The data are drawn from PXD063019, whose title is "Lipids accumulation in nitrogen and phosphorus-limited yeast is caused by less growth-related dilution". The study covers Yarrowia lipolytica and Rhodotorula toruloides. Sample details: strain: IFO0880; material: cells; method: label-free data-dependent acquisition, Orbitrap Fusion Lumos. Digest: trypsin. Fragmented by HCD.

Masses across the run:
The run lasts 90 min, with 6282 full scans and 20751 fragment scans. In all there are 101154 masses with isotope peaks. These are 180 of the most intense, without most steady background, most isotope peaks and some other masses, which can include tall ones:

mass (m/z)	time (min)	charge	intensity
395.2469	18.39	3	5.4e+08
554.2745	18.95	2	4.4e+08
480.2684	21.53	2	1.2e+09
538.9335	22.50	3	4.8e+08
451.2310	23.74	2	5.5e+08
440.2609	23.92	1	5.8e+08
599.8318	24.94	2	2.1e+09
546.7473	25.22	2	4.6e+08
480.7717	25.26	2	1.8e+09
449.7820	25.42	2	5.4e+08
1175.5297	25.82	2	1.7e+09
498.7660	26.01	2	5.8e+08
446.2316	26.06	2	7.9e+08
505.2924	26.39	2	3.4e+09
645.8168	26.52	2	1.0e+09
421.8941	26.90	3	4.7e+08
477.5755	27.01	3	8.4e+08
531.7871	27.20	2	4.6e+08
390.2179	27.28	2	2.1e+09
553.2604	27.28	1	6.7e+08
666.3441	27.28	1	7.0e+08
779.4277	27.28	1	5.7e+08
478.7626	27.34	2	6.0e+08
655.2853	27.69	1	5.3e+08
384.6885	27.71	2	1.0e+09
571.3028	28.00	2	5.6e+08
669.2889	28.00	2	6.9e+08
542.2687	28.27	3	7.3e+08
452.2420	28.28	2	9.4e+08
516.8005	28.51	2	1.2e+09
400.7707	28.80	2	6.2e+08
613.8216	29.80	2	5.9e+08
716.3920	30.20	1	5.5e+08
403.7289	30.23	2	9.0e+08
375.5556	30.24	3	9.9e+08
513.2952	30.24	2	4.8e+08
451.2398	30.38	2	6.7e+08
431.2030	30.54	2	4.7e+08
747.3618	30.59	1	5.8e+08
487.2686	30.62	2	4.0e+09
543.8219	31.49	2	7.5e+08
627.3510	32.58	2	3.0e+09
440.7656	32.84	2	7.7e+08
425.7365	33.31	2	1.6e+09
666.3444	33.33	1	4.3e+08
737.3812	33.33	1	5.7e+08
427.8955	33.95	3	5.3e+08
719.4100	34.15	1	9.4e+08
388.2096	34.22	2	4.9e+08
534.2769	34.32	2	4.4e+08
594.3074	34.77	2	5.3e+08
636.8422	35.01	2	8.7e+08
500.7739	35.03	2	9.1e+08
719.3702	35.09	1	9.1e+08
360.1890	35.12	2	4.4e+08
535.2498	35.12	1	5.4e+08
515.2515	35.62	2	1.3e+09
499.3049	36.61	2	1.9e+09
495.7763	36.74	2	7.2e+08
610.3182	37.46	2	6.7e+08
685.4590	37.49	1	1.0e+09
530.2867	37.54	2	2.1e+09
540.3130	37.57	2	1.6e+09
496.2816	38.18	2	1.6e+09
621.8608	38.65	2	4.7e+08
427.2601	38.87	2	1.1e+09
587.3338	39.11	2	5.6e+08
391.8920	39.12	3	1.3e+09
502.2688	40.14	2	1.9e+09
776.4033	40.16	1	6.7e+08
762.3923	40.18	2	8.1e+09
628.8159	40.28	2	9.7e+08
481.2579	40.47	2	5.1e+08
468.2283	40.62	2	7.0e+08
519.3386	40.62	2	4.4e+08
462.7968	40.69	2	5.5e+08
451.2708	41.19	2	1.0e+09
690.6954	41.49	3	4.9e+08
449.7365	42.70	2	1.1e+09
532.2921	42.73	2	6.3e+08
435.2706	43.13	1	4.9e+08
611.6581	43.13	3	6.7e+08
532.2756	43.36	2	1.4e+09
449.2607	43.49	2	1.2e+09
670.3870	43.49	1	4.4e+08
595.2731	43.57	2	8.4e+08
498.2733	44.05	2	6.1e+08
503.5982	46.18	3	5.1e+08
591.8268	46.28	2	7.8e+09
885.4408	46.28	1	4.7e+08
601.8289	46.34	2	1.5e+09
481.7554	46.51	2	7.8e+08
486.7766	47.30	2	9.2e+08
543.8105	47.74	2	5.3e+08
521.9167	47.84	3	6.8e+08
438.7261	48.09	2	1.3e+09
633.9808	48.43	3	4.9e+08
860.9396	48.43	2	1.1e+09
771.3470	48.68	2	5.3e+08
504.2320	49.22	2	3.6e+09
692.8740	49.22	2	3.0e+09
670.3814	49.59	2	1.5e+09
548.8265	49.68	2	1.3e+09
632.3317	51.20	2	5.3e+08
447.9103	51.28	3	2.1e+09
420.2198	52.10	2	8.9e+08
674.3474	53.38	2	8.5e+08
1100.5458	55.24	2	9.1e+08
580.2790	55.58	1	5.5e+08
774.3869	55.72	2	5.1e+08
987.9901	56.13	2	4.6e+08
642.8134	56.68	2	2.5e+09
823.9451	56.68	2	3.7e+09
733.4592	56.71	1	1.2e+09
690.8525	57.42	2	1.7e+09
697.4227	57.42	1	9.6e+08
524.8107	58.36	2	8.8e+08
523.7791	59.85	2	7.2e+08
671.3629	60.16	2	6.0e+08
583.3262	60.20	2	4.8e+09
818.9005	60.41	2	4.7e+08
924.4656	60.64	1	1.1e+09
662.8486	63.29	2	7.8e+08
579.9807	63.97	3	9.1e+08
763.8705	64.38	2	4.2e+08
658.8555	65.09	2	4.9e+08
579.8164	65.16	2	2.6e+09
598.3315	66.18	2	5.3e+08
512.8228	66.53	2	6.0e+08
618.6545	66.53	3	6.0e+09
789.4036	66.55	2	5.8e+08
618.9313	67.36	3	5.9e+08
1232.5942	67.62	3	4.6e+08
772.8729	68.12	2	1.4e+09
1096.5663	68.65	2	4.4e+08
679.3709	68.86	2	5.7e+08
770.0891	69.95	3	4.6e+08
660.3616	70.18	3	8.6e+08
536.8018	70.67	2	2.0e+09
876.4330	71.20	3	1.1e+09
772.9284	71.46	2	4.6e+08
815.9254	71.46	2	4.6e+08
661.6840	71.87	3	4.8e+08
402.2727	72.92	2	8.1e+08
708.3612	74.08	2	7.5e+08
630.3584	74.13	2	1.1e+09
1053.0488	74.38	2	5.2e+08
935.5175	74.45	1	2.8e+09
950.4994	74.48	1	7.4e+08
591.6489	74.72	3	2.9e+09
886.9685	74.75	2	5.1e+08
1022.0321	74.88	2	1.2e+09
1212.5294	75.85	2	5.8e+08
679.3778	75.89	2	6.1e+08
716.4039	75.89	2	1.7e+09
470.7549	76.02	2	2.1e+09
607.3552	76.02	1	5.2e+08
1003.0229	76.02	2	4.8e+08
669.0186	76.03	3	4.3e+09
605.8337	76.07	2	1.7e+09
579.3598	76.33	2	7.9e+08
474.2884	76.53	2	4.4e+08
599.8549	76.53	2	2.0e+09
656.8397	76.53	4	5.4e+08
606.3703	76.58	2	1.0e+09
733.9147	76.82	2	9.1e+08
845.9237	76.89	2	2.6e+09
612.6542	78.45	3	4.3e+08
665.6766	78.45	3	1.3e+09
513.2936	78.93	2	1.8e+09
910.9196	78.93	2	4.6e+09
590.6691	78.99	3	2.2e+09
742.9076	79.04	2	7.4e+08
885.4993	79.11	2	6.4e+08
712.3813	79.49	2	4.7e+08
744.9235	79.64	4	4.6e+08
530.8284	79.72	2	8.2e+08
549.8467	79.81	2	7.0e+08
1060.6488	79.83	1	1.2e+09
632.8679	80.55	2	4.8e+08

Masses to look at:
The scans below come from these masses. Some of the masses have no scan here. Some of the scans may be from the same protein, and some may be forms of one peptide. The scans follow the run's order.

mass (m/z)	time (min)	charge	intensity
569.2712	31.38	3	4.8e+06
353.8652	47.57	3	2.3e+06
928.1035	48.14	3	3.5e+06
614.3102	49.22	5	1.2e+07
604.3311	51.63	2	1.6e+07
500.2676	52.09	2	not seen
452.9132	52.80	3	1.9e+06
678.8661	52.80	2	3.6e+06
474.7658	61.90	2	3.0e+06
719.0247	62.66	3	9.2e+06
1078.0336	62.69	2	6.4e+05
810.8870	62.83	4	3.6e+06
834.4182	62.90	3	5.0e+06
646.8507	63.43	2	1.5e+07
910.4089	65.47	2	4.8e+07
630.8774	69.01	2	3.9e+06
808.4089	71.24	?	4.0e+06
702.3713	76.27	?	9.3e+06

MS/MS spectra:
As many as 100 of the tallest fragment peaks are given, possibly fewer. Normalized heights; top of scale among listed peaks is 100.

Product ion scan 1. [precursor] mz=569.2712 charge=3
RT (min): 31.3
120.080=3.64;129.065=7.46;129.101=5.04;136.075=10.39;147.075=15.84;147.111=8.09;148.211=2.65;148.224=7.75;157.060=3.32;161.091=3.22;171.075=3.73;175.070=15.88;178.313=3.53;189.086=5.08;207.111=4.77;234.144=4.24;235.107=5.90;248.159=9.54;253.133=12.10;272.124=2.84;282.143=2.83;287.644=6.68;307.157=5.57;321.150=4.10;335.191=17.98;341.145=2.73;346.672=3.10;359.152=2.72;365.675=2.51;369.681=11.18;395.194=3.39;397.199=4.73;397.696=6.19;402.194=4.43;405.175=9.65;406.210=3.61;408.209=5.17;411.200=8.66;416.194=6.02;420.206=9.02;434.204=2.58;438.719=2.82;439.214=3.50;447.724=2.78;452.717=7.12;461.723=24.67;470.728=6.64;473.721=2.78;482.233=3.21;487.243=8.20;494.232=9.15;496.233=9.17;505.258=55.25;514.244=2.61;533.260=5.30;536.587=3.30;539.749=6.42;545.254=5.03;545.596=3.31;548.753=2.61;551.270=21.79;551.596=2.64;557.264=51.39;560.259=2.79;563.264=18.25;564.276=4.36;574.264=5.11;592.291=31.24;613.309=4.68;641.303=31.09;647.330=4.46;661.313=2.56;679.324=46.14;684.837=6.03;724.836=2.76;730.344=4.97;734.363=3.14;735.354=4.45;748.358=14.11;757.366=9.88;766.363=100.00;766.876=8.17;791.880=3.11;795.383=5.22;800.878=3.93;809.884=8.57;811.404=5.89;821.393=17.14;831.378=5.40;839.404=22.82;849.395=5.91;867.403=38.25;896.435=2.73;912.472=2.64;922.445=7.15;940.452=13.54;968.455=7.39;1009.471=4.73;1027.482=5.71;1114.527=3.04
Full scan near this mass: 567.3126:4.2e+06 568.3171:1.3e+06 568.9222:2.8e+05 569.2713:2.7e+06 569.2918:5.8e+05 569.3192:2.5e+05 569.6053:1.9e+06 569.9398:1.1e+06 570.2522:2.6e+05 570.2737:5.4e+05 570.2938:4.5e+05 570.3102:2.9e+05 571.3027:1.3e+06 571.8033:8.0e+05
Ranked matches:
#1 SSYRFPTTSSSPSSSK - 99%
From: Phospholipase D1 (AAT19DRAFT_14023, A0A2T0AAG6)
Peaks accounted for:
147.111,y1
234.144,y2
161.091,y3(2+)
408.209,y4
505.258,y5
253.133,y5(2+)
592.291,y6
679.324,y7
766.363,y8
867.403,y9
434.204,y9(2+)
968.455,y10
533.260,y11(2+)
684.837,y13(2+)
809.884,y15(2+)
175.070,b2
494.232,b4
641.303,b5
321.150,b5(2+)
369.681,b6(2+)
839.404,b7
420.206,b7(2+)
940.452,b8
470.728,b8(2+)
1027.482,b9
514.244,b9(2+)
1114.527,b10
129.101,y1-18
487.243,y5-18
287.644,y6-18(2+)
661.313,y7-18
748.358,y8-18
849.395,y9-18
757.366,y14-18(2+)
800.878,y15-18(2+)
157.060,b2-18
821.393,b7-18
411.200,b7-18(2+)
922.445,b8-18
461.723,b8-18(2+)
1009.471,b9-18
548.753,b10-18(2+)
147.075,a2
613.309,a5
811.404,a7
563.264,precursor-18(3+)
171.075,int TS-18
189.086,int TS
272.124,int SSP
359.152,int SSSP
120.080,Imm-F
136.075,Imm-Y

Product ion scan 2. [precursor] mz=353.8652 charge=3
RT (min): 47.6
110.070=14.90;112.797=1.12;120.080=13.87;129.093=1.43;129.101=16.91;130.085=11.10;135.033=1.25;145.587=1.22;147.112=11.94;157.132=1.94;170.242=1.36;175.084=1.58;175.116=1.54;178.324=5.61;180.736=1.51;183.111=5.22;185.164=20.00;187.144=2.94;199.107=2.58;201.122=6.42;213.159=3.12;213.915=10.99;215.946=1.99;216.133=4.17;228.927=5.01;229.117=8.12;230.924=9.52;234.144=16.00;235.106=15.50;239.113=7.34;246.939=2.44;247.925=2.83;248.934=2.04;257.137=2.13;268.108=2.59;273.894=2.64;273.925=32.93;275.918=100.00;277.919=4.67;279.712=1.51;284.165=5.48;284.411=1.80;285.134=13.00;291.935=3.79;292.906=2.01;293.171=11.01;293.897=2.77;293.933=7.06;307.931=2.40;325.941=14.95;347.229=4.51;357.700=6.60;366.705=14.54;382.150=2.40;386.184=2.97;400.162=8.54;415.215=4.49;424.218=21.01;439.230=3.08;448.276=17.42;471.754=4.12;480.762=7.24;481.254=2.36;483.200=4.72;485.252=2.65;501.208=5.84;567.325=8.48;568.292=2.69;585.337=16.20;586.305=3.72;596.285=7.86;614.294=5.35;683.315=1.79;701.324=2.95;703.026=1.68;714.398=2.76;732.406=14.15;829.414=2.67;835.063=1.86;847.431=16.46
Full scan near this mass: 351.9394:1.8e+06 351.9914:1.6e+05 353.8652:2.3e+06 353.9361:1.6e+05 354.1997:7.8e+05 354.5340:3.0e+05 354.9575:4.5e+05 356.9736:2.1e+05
Ranked matches:
#1 VLDFHTLSK - 99%
From: Phospholipase D1 (AAT19DRAFT_14023, A0A2T0AAG6)
Peaks accounted for:
147.112,y1
234.144,y2
347.229,y3
448.276,y4
585.337,y5
293.171,y5(2+)
732.406,y6
366.705,y6(2+)
847.431,y7
424.218,y7(2+)
480.762,y8(2+)
213.159,b2
129.101,y1-18
130.085,y1-17
216.133,y2-18
567.325,y5-18
284.165,y5-18(2+)
714.398,y6-18
357.700,y6-18(2+)
829.414,y7-18
415.215,y7-18(2+)
471.754,y8-18(2+)
185.164,a2
183.111,int LS-18
201.122,int LS
229.117,int LD
239.113,int HT
257.137,int FH-28
285.134,int FH
386.184,int FHT
400.162,int DFH
439.230,int HTLS
501.208,int DFHT
110.070,Imm-H
120.080,Imm-F

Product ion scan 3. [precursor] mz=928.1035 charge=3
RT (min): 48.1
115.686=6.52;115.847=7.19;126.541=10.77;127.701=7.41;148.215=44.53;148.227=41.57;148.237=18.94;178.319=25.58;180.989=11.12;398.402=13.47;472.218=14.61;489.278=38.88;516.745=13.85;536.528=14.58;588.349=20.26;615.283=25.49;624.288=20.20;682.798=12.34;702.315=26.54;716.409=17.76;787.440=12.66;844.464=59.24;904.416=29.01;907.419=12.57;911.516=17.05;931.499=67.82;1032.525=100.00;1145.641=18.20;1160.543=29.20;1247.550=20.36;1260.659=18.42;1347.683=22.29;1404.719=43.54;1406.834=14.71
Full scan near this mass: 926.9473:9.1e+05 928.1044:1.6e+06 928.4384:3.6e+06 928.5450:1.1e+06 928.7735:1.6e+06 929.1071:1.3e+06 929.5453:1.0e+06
Ranked matches:
#1 RQNSTDTTGAQSMGSDLTSGAQVSGGLR - 99%
From: Phospholipase D1 (AAT19DRAFT_14023, A0A2T0AAG6)
Peaks accounted for:
489.278,y5
588.349,y6
716.409,y7
787.440,y8
844.464,y9
931.499,y10
1032.525,y11
1145.641,y12
1260.659,y13
1347.683,y14
1404.719,y15
702.315,b6
904.416,b8
516.745,b10(2+)
1160.543,b11
1247.550,b12
624.288,b12(2+)
472.218,b9-18(2+)
615.283,b12-18(2+)

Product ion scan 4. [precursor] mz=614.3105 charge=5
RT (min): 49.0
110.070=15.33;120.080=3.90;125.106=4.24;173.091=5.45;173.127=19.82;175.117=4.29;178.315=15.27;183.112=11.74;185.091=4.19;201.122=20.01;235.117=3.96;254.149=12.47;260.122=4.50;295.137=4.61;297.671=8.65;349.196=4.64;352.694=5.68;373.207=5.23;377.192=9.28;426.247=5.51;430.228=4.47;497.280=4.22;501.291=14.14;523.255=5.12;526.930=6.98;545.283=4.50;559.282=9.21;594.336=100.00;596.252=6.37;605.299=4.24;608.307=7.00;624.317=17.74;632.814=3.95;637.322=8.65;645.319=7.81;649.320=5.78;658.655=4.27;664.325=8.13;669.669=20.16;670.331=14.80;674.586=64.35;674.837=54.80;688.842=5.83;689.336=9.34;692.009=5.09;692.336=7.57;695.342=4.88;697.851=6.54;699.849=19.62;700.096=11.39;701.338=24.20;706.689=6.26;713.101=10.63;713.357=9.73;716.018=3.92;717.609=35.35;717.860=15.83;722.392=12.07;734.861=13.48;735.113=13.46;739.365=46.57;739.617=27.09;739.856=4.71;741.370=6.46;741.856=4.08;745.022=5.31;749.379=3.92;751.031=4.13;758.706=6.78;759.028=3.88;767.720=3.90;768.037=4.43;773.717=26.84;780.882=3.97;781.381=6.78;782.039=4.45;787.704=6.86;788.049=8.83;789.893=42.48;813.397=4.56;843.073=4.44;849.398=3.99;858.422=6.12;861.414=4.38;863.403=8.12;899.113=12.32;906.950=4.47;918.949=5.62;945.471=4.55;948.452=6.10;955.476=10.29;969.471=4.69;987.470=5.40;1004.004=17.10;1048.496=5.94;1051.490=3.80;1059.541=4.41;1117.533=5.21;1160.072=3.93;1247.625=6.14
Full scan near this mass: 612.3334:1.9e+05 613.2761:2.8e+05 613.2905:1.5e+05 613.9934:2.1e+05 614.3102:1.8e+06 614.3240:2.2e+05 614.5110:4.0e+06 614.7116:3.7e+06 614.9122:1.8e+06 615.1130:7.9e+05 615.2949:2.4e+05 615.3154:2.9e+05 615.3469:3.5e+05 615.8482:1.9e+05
Ranked matches:
#1 LSATPAAHPSQPPPHPSFPSFGHQPAGPPR - 99%
From: Uncharacterized protein (FGENESH: predicted gene_2.483, A0A0K3C995)
Peaks accounted for:
175.117,y1
426.247,y4
497.280,y5
594.336,y6
297.671,y6(2+)
722.392,y7
430.228,y8(2+)
1247.625,y12
624.317,y12(2+)
697.851,y13(2+)
741.370,y14(2+)
789.893,y15(2+)
526.930,y15(3+)
858.422,y16(2+)
906.950,y17(2+)
955.476,y18(2+)
637.322,y18(3+)
1004.004,y19(2+)
669.669,y19(3+)
1160.072,y22(2+)
773.717,y22(3+)
843.073,y24(3+)
899.113,y26(3+)
201.122,b2
373.207,b4
688.842,y13-18(2+)
689.336,y13-17(2+)
780.882,y15-18(2+)
781.381,y15-17(2+)
183.112,b2-18
254.149,b3-18
173.127,a2
173.091,int AT
185.091,int PS
235.117,int HP
260.122,int SAT
377.192,int PAAH
110.070,Imm-H
120.080,Imm-F

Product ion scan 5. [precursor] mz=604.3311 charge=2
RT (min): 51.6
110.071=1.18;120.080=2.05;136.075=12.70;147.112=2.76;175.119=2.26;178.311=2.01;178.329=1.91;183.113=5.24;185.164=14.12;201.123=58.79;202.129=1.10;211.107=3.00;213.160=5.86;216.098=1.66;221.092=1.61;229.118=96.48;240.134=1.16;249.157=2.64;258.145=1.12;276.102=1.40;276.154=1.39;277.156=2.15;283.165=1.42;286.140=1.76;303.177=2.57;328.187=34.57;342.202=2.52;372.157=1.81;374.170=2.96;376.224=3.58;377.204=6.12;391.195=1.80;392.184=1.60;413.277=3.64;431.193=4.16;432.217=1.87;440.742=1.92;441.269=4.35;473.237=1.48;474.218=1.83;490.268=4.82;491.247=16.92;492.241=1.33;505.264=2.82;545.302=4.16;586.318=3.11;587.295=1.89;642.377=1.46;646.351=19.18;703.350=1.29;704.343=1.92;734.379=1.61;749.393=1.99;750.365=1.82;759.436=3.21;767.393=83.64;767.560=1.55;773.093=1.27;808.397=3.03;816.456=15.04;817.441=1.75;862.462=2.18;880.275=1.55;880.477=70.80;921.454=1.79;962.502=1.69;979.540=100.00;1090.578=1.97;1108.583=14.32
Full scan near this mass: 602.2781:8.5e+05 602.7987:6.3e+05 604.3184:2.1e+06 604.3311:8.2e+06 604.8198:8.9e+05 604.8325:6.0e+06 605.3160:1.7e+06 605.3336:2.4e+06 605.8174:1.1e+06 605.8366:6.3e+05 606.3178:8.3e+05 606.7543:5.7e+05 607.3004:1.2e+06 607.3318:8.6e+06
Ranked matches:
#1 VEVIYINTEK - 99%
From: BY PROTMAP: gi|647401368|emb|CDR47556.1| RHTO0S14e05204g1_1 [Rhodosporidium toruloides] (FGENESH: predicted gene_2.713, A0A0K3C9Y5)
Peaks accounted for:
147.112,y1
276.154,y2
377.204,y3
491.247,y4
767.393,y6
880.477,y7
440.742,y7(2+)
979.540,y8
490.268,y8(2+)
1108.583,y9
229.118,b2
328.187,b3
441.269,b4
258.145,y2-18
473.237,y4-18
474.218,y4-17
587.295,y5-17
749.393,y6-18
750.365,y6-17
862.462,y7-18
1090.578,y9-18
211.107,b2-18
586.318,b5-18
201.123,a2
413.277,a4
185.164,int VI-28
213.160,int VI
216.098,int NT
249.157,int IY-28
277.156,int IY
342.202,int EVI
376.224,int VIY
391.195,int YIN
505.264,int EVIY
136.075,Imm-Y

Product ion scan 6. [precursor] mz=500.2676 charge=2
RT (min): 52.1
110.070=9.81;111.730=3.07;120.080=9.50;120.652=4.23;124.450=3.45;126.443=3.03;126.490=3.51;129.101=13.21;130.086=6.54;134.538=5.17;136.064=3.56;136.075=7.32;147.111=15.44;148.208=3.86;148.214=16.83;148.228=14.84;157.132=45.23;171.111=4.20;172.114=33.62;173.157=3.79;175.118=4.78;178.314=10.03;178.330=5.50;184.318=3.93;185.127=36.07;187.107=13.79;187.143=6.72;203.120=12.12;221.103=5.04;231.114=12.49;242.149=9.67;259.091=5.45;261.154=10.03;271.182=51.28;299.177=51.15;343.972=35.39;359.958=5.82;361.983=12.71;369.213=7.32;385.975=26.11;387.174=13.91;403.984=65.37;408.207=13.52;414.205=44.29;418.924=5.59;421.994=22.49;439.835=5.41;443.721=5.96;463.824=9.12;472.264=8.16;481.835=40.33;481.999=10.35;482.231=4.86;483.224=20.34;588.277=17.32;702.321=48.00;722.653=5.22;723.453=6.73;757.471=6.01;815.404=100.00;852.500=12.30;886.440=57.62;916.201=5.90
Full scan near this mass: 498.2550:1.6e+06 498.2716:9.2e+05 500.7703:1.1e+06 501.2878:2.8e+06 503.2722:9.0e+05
Ranked matches:
#1 LALNC[+125.0477]VGGK - 99%
From: enoyl-[acyl-carrier-protein] reductase (FGENESH: predicted gene_18.62, A0A0K3CSP3)
Peaks accounted for:
147.111,y1
261.154,y3
588.277,y5
702.321,y6
815.404,y7
408.207,y7(2+)
886.440,y8
443.721,y8(2+)
185.127,b2
129.101,y1-18
130.086,y1-17
187.107,y2-17
157.132,a2

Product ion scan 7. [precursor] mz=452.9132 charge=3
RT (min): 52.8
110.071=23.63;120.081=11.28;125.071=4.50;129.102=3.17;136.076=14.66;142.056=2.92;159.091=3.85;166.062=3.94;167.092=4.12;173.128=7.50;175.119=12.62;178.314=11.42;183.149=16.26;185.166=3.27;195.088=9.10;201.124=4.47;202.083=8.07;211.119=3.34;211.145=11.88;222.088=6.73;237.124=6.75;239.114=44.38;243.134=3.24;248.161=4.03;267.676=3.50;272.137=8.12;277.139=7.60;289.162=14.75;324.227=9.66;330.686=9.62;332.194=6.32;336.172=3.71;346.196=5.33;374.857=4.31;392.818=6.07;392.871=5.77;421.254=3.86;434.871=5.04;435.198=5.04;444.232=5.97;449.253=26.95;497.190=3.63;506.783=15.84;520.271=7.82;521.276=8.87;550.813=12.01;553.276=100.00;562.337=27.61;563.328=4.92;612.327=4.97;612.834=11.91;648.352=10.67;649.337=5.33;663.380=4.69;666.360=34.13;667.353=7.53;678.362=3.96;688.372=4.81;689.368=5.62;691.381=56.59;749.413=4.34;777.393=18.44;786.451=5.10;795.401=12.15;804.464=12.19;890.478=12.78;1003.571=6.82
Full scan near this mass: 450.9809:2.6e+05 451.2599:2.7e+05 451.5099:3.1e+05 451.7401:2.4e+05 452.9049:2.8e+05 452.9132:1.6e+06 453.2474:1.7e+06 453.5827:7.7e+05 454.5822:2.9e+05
Ranked matches:
#1 THPLLELTYNR - 99%
From: Uncharacterized protein (FGENESH: predicted gene_2.483, A0A0K3C995)
Peaks accounted for:
175.119,y1
289.162,y2
553.276,y4
277.139,y4(2+)
666.360,y5
795.401,y6
239.114,b2
336.172,b3
449.253,b4
562.337,b5
691.381,b6
346.196,b6(2+)
804.464,b7
272.137,y2-17
435.198,y3-17
648.352,y5-18
649.337,y5-17
777.393,y6-18
890.478,y7-18
1003.571,y8-18
550.813,y9-18(2+)
786.451,b7-18
211.119,a2
421.254,a4
183.149,int PL-28
211.145,int PL
243.134,int LE
324.227,int PLL
110.071,Imm-H
136.076,Imm-Y

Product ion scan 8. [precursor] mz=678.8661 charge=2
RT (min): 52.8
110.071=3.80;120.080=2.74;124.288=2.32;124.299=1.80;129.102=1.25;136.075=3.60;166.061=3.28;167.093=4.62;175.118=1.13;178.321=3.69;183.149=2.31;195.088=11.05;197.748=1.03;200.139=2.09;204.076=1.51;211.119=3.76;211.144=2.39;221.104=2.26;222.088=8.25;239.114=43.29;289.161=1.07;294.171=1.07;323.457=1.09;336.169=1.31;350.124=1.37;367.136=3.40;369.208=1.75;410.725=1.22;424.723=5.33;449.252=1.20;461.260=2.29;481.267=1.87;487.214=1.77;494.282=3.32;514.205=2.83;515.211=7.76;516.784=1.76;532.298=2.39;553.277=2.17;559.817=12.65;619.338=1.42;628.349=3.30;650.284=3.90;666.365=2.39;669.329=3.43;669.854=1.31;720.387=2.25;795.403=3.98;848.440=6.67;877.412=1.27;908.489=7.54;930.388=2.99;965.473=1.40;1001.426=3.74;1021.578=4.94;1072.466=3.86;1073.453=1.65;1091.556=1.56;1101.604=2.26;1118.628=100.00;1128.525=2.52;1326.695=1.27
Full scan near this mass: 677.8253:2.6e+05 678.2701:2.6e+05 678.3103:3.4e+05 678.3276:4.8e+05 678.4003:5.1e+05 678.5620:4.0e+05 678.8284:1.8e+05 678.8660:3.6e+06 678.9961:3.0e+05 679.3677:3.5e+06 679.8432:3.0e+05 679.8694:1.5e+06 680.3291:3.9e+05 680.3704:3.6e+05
The same neutral mass as scan 7, at another charge and at about the same time. The peaks in common include that scan's b2, b3, b4, y1, y2, y4, y5 and y6.
Ranked matches:
#1 THPLLELTYNR - 99%
From: Uncharacterized protein (FGENESH: predicted gene_2.483, A0A0K3C995)
Peaks accounted for:
175.118,y1
289.161,y2
553.277,y4
666.365,y5
795.403,y6
908.489,y7
1021.578,y8
1118.628,y9
559.817,y9(2+)
628.349,y10(2+)
239.114,b2
336.169,b3
449.252,b4
1101.604,y9-17
619.338,y10-18(2+)
221.104,b2-18
211.119,a2
183.149,int PL-28
211.144,int PL
110.071,Imm-H
136.075,Imm-Y

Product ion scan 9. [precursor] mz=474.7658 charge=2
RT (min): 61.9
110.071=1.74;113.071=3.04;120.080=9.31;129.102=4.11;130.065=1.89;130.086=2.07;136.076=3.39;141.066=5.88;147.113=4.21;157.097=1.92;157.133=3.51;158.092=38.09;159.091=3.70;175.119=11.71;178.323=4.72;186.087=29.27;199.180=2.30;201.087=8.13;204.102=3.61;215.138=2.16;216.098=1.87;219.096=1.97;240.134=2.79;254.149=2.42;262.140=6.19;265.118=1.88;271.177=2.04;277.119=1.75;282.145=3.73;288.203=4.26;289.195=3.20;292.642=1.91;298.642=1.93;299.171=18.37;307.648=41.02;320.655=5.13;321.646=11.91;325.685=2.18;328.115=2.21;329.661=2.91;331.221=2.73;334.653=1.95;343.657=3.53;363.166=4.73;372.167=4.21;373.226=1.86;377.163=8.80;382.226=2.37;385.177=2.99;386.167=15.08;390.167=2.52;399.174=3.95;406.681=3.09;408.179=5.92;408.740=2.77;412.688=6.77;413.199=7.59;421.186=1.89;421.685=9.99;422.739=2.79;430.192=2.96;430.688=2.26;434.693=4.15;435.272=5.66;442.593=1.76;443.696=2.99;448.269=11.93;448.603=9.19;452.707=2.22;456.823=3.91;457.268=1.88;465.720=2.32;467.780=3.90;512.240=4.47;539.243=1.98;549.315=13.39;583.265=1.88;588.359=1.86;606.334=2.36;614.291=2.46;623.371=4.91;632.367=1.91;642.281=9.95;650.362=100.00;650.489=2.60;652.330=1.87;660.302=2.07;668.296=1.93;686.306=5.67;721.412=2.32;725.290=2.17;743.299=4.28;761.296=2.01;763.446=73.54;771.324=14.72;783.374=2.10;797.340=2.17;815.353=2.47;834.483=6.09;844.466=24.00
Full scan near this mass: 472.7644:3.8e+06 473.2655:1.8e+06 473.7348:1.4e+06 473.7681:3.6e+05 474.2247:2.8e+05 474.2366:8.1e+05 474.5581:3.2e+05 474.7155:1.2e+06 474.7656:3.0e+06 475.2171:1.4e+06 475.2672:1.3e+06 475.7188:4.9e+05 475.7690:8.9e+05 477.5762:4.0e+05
Ranked matches:
#1 NAITNFLR - 90%
#2 NALTNFLR - 5%
Leucine and isoleucine cannot be told apart here.
From: BY PROTMAP: gi|472582958|gb|EMS20620.1| vacuolar import/degradation protein Vid24 [Rhodosporidium toruloides NP11] gi|647396706|emb|CDR39146.1| RHTO0S04e02300g1_1 [Rhodosporidium toruloides] (FGENESH: predicted gene_9.265, A0A0K3CJC6)
Fragments explained for the leading candidate:
175.119,y1
288.203,y2
435.272,y3
549.315,y4
650.362,y5
325.685,y5(2+)
763.446,y6
382.226,y6(2+)
834.483,y7
186.087,b2
299.171,b3
373.226,y6-18(2+)
408.740,y7-18(2+)
282.145,b3-17
158.092,a2
271.177,a3
215.138,int IT
216.098,int TN
363.166,int TNF
120.080,Imm-F

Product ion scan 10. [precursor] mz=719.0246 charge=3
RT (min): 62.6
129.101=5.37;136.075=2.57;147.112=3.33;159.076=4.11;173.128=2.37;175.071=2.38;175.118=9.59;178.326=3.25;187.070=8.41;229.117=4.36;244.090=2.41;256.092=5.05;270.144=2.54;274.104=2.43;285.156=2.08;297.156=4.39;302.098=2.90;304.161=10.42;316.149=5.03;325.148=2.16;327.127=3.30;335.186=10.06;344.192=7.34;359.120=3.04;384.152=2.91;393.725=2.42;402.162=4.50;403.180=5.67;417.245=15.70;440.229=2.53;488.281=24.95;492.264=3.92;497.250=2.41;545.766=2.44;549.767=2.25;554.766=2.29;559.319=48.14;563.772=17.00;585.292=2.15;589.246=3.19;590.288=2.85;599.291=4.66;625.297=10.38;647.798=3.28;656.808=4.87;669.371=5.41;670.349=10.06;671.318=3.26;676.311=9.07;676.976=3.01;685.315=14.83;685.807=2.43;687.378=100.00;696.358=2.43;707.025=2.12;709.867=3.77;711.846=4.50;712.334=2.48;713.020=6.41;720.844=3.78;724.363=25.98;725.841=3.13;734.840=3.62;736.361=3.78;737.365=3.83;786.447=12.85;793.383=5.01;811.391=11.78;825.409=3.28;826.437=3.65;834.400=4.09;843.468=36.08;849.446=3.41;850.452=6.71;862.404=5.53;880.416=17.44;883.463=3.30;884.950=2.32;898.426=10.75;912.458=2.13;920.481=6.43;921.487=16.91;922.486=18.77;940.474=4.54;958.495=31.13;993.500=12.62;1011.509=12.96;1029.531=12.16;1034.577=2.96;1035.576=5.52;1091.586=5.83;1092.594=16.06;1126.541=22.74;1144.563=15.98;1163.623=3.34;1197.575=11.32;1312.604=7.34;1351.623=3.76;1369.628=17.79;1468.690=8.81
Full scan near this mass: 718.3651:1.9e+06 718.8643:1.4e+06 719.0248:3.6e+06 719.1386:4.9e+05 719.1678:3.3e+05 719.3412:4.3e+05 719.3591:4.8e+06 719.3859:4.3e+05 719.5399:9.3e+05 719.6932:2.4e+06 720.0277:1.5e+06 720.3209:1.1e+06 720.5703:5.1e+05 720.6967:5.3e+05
Ranked matches:
#1 GSLTHEVSSLDADGVQAALER - 99%
From: BY PROTMAP: gi|342318991|gb|EGU10943.1| Splicing factor u2af-associated protein 2 [Rhodotorula glutinis ATCC 204091] (FGENESH: predicted gene_14.164, A0A0K3CP36)
Peaks accounted for:
175.118,y1
304.161,y2
417.245,y3
488.281,y4
559.319,y5
687.378,y6
344.192,y6(2+)
786.447,y7
393.725,y7(2+)
843.468,y8
958.495,y9
1029.531,y10
1144.563,y11
625.297,b6
724.363,b7
811.391,b8
898.426,b9
1011.509,b10
1126.541,b11
563.772,b11(2+)
1197.575,b12
599.291,b12(2+)
1312.604,b13
656.808,b13(2+)
1369.628,b14
685.315,b14(2+)
1468.690,b15
834.400,b17(2+)
669.371,y6-18
670.349,y6-17
335.186,y6-18(2+)
826.437,y8-17
793.383,b8-18
880.416,b9-18
993.500,b10-18
497.250,b10-18(2+)
554.766,b11-18(2+)
590.288,b12-18(2+)
647.798,b13-18(2+)
1351.623,b14-18
676.311,b14-18(2+)
725.841,b15-18(2+)
713.020,precursor-18(3+)
159.076,int DA-28
175.071,int SS
187.070,int DA
229.117,int EV
244.090,int ADG
285.156,int GVQ
302.098,int DAD
316.149,int EVS
359.120,int DADG
403.180,int EVSS

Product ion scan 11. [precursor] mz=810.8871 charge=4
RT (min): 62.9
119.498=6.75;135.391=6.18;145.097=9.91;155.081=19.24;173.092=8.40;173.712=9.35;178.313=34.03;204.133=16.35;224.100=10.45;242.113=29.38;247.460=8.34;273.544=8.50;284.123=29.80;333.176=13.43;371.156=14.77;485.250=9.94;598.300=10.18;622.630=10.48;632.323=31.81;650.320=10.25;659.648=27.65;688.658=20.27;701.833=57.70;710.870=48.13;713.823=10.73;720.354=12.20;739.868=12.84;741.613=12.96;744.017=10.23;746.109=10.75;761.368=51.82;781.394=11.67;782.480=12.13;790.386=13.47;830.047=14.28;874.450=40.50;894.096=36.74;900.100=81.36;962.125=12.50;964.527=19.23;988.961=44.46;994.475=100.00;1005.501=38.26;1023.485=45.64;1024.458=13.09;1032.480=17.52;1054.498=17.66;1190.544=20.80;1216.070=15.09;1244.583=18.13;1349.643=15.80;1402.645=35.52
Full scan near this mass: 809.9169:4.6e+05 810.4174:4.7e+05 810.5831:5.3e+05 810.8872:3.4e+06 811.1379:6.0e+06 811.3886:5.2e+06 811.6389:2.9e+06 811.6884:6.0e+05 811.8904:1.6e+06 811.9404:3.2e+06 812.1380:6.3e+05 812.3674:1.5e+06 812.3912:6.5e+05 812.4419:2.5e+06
Ranked matches:
#1 ATSPGEPLGPSMHPGAHLTPDGQMIEAEVEGK - 90%
From: BY PROTMAP: gi|472587806|gb|EMS25302.1| Sit4-associated protein [Rhodosporidium toruloides NP11] gi|647398866|emb|CDR43112.1| RHTO0S07e08438g1_1 [Rhodosporidium toruloides] (FGENESH: predicted gene_7.282, A0A0K3CLF2)
Peaks accounted for:
204.133,y2
333.176,y3
632.323,y6
761.368,y7
874.450,y8
1005.501,y9
1402.645,y13
701.833,y13(2+)
1216.070,y23(2+)
1244.583,y24(2+)
830.047,y24(3+)
1349.643,y26(2+)
900.100,y26(3+)
962.125,y28(3+)
746.109,y29(4+)
1023.485,y30(3+)
173.092,b2
994.475,b11
1054.498,b22(2+)
894.096,b27(3+)
155.081,b2-18
242.113,b3-18
145.097,a2
284.123,int PGE
371.156,int SPGE

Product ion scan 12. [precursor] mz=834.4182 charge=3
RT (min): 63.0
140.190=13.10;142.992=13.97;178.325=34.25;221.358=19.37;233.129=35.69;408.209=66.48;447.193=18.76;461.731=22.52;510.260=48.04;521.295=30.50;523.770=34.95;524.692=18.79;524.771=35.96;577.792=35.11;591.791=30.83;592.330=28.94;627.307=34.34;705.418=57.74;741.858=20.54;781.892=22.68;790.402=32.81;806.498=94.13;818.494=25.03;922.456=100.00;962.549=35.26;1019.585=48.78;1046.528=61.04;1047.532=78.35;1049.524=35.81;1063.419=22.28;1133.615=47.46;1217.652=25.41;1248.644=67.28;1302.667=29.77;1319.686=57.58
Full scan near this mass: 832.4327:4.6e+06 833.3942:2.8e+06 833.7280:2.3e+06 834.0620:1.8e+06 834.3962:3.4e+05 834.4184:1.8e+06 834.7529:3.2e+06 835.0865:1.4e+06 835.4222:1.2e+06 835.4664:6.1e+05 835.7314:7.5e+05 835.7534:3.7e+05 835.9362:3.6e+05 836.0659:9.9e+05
Ranked matches:
#1 GPIQHQFNPYADNGGSILAISSSK - 99%
From: 20S proteasome subunit beta 6 (AAT19DRAFT_10793, A0A2S9ZXZ9)
Peaks accounted for:
408.209,y4
521.295,y5
592.330,y6
705.418,y7
818.494,y8
962.549,y10
1019.585,y11
1133.615,y12
1248.644,y13
1319.686,y14
790.402,y16(2+)
922.456,b8
461.731,b8(2+)
510.260,b9(2+)
591.791,b10(2+)
627.307,b11(2+)
1047.532,b20(2+)
1302.667,y14-17
781.892,y16-17(2+)

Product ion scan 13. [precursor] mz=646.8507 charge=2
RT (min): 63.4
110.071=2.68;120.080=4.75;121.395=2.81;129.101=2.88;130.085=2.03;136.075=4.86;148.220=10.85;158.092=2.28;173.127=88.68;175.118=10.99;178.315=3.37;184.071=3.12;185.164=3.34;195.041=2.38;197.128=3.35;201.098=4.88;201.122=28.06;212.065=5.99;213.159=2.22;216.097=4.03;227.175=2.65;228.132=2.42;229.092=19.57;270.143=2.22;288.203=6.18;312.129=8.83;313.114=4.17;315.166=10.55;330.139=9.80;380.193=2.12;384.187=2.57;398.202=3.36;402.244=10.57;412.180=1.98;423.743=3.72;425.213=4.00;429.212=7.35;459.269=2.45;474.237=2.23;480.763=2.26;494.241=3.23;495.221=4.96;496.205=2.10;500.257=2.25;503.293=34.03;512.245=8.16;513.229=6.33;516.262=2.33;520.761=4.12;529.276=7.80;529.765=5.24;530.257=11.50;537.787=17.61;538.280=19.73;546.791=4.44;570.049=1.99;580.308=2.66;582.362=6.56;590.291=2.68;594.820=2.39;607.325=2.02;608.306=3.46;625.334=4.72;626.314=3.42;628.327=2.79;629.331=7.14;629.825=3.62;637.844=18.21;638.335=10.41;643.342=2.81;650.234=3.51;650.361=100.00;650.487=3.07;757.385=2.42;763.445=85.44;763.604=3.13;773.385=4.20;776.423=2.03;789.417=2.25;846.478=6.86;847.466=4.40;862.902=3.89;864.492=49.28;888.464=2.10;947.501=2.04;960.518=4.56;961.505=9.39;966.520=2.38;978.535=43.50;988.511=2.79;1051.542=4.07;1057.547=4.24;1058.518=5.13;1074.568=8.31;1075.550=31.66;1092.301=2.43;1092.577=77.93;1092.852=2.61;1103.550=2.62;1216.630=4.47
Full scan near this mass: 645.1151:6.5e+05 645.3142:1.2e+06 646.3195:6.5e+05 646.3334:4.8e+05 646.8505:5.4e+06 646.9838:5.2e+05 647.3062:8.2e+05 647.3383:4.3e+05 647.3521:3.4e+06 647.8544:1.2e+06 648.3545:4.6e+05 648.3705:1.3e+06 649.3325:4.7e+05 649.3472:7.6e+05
Ranked matches:
#1 SINNTLFTNLR - 99%
From: BY PROTMAP: gi|647401368|emb|CDR47556.1| RHTO0S14e05204g1_1 [Rhodosporidium toruloides] (FGENESH: predicted gene_2.713, A0A0K3C9Y5)
Peaks accounted for:
175.118,y1
288.203,y2
402.244,y3
503.293,y4
650.361,y5
763.445,y6
864.492,y7
978.535,y8
1092.577,y9
546.791,y9(2+)
201.122,b2
315.166,b3
429.212,b4
530.257,b5
643.342,b6
158.092,y1-17
846.478,y7-18
847.466,y7-17
423.743,y7-18(2+)
960.518,y8-18
961.505,y8-17
480.763,y8-18(2+)
1074.568,y9-18
1075.550,y9-17
537.787,y9-18(2+)
538.280,y9-17(2+)
594.820,y10-17(2+)
412.180,b4-17
512.245,b5-18
513.229,b5-17
625.334,b6-18
626.314,b6-17
773.385,b7-17
173.127,a2
637.844,precursor-18(2+)
638.335,precursor-17(2+)
201.098,int NN-28
216.097,int NT
228.132,int IN
229.092,int NN
312.129,int NNT-18
330.139,int NNT
120.080,Imm-F

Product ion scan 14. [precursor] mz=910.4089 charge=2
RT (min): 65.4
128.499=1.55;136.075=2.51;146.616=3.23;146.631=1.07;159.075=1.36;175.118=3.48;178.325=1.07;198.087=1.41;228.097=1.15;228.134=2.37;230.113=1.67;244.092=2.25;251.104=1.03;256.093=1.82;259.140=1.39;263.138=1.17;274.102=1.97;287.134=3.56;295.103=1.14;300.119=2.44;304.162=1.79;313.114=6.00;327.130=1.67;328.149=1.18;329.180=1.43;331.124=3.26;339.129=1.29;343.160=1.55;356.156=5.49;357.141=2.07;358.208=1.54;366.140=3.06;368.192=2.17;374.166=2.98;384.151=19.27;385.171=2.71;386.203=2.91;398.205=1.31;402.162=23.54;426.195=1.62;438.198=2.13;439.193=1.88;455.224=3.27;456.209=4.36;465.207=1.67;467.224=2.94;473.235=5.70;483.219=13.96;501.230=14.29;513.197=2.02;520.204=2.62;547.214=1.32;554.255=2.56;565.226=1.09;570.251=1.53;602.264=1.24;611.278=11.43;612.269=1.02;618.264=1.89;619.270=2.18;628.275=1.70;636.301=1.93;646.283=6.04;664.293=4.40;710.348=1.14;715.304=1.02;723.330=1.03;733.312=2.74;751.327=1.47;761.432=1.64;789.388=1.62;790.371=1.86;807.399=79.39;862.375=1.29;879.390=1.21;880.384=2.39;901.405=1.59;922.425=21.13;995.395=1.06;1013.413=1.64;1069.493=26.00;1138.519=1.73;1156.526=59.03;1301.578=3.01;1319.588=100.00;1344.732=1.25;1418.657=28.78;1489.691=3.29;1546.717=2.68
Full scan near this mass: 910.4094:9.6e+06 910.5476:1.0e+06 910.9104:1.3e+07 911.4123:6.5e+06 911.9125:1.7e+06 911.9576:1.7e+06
Ranked matches:
#1 DGTGAVYSFDPVGSYER - 99%
From: 20S proteasome subunit beta 6 (AAT19DRAFT_10793, A0A2S9ZXZ9)
Peaks accounted for:
175.118,y1
304.162,y2
467.224,y3
554.255,y4
611.278,y5
710.348,y6
807.399,y7
922.425,y8
1069.493,y9
1156.526,y10
1319.588,y11
1418.657,y12
1489.691,y13
1546.717,y14
274.102,b3
331.124,b4
402.162,b5
501.230,b6
664.293,b7
751.327,b8
1013.413,b10
287.134,y2-17
789.388,y7-18
790.371,y7-17
1138.519,y10-18
570.251,y10-17(2+)
1301.578,y11-18
256.093,b3-18
313.114,b4-18
384.151,b5-18
483.219,b6-18
646.283,b7-18
733.312,b8-18
880.384,b9-18
374.166,a5
473.235,a6
636.301,a7
723.330,a8
901.405,precursor-18(2+)
159.075,int GT
228.134,int GAV
230.113,int TGA
251.104,int YS
263.138,int VY
329.180,int TGAV
513.197,int YSFD
136.075,Imm-Y

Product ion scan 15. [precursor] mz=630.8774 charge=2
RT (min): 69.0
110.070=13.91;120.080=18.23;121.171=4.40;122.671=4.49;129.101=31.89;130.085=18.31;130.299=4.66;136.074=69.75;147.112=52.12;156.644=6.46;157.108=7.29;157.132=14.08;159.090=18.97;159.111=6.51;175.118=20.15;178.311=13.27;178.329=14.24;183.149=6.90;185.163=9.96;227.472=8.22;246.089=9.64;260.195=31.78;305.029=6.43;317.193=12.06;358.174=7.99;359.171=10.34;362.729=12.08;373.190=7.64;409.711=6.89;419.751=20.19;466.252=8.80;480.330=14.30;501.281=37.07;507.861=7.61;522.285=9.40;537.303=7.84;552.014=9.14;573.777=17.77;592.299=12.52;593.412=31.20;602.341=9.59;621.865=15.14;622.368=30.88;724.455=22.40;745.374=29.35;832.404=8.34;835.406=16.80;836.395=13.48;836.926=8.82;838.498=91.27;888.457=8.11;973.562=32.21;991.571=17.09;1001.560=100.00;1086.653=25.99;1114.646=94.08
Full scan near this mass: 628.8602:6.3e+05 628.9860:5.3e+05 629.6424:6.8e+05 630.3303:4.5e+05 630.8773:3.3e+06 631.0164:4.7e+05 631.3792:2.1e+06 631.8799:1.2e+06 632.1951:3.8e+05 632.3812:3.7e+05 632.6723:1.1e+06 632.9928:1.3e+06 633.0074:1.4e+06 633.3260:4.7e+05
Ranked matches:
#1 RIPILMNYLK - 99%
From: Phospholipase D1 (AAT19DRAFT_14023, A0A2T0AAG6)
Peaks accounted for:
147.112,y1
260.195,y2
537.303,y4
991.571,y8
480.330,b4
593.412,b5
724.455,b6
362.729,b6(2+)
838.498,b7
419.751,b7(2+)
1001.560,b8
501.281,b8(2+)
1114.646,b9
129.101,y1-18
130.085,y1-17
973.562,a8
1086.653,a9
621.865,precursor-18(2+)
622.368,precursor-17(2+)
246.089,int MN
136.074,Imm-Y

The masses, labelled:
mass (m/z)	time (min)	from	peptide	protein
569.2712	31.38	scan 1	SSYRFPTTSSSPSSSK	Phospholipase D1 (A0A2T0AAG6)
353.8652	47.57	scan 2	VLDFHTLSK	Phospholipase D1 (A0A2T0AAG6)
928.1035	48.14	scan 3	RQNSTDTTGAQSMGSDLTSGAQVSGGLR	Phospholipase D1 (A0A2T0AAG6)
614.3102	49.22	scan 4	LSATPAAHPSQPPPHPSFPSFGHQPAGPPR	Uncharacterized protein (A0A0K3C995)
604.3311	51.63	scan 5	VEVIYINTEK	BY PROTMAP: gi|647401368|emb|CDR47556.1| RHTO0S14e05204g1_1 [Rhodosporidium toruloides] (A0A0K3C9Y5)
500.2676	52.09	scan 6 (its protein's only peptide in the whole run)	LALNC[+125.0477]VGGK	enoyl-[acyl-carrier-protein] reductase (A0A0K3CSP3) (rests on one peptide)
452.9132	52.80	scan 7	THPLLELTYNR	Uncharacterized protein (A0A0K3C995)
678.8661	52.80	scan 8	THPLLELTYNR	Uncharacterized protein (A0A0K3C995)
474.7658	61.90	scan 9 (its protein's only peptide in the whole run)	NAITNFLR	BY PROTMAP: gi|472582958|gb|EMS20620.1| vacuolar import/degradation protein Vid24 [Rhodosporidium toruloides NP11] gi|647396706|emb|CDR39146.1| RHTO0S04e02300g1_1 [Rhodosporidium toruloides] (A0A0K3CJC6) (rests on one peptide)
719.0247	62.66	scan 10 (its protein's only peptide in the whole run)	GSLTHEVSSLDADGVQAALER	BY PROTMAP: gi|342318991|gb|EGU10943.1| Splicing factor u2af-associated protein 2 [Rhodotorula glutinis ATCC 204091] (A0A0K3CP36) (rests on one peptide)
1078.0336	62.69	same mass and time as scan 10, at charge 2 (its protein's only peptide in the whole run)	GSLTHEVSSLDADGVQAALER	BY PROTMAP: gi|342318991|gb|EGU10943.1| Splicing factor u2af-associated protein 2 [Rhodotorula glutinis ATCC 204091] (A0A0K3CP36) (rests on one peptide)
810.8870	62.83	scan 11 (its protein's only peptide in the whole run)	ATSPGEPLGPSMHPGAHLTPDGQMIEAEVEGK	BY PROTMAP: gi|472587806|gb|EMS25302.1| Sit4-associated protein [Rhodosporidium toruloides NP11] gi|647398866|emb|CDR43112.1| RHTO0S07e08438g1_1 [Rhodosporidium toruloides] (A0A0K3CLF2) (rests on one peptide)
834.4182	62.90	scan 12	GPIQHQFNPYADNGGSILAISSSK	20S proteasome subunit beta 6 (A0A2S9ZXZ9)
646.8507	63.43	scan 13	SINNTLFTNLR	BY PROTMAP: gi|647401368|emb|CDR47556.1| RHTO0S14e05204g1_1 [Rhodosporidium toruloides] (A0A0K3C9Y5)
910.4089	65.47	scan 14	DGTGAVYSFDPVGSYER	20S proteasome subunit beta 6 (A0A2S9ZXZ9)
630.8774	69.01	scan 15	RIPILMNYLK	Phospholipase D1 (A0A2T0AAG6)
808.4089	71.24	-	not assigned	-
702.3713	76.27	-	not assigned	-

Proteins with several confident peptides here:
- Scans 1, 2, 3 and 15: 4 peptides of Phospholipase D1 (AAT19DRAFT_14023, A0A2T0AAG6). These scans cover residues 227-242, 313-340, 606-615 and 1125-1133 of its 2078 residues.
- Scans 4, 7 and 8: 2 peptides of Uncharacterized protein (FGENESH: predicted gene_2.483, A0A0K3C995). These scans cover residues 498-508 and 740-769 of its 1086 residues.
- Scans 5 and 13: 2 peptides of BY PROTMAP: gi|647401368|emb|CDR47556.1| RHTO0S14e05204g1_1 [Rhodosporidium toruloides] (FGENESH: predicted gene_2.713, A0A0K3C9Y5). These scans cover residues 163-173 and 446-455 of its 767 residues.
- Scans 12 and 14: 2 peptides of 20S proteasome subunit beta 6 (AAT19DRAFT_10793, A0A2S9ZXZ9). These scans cover residues 2-25 and 122-138 of its 229 residues.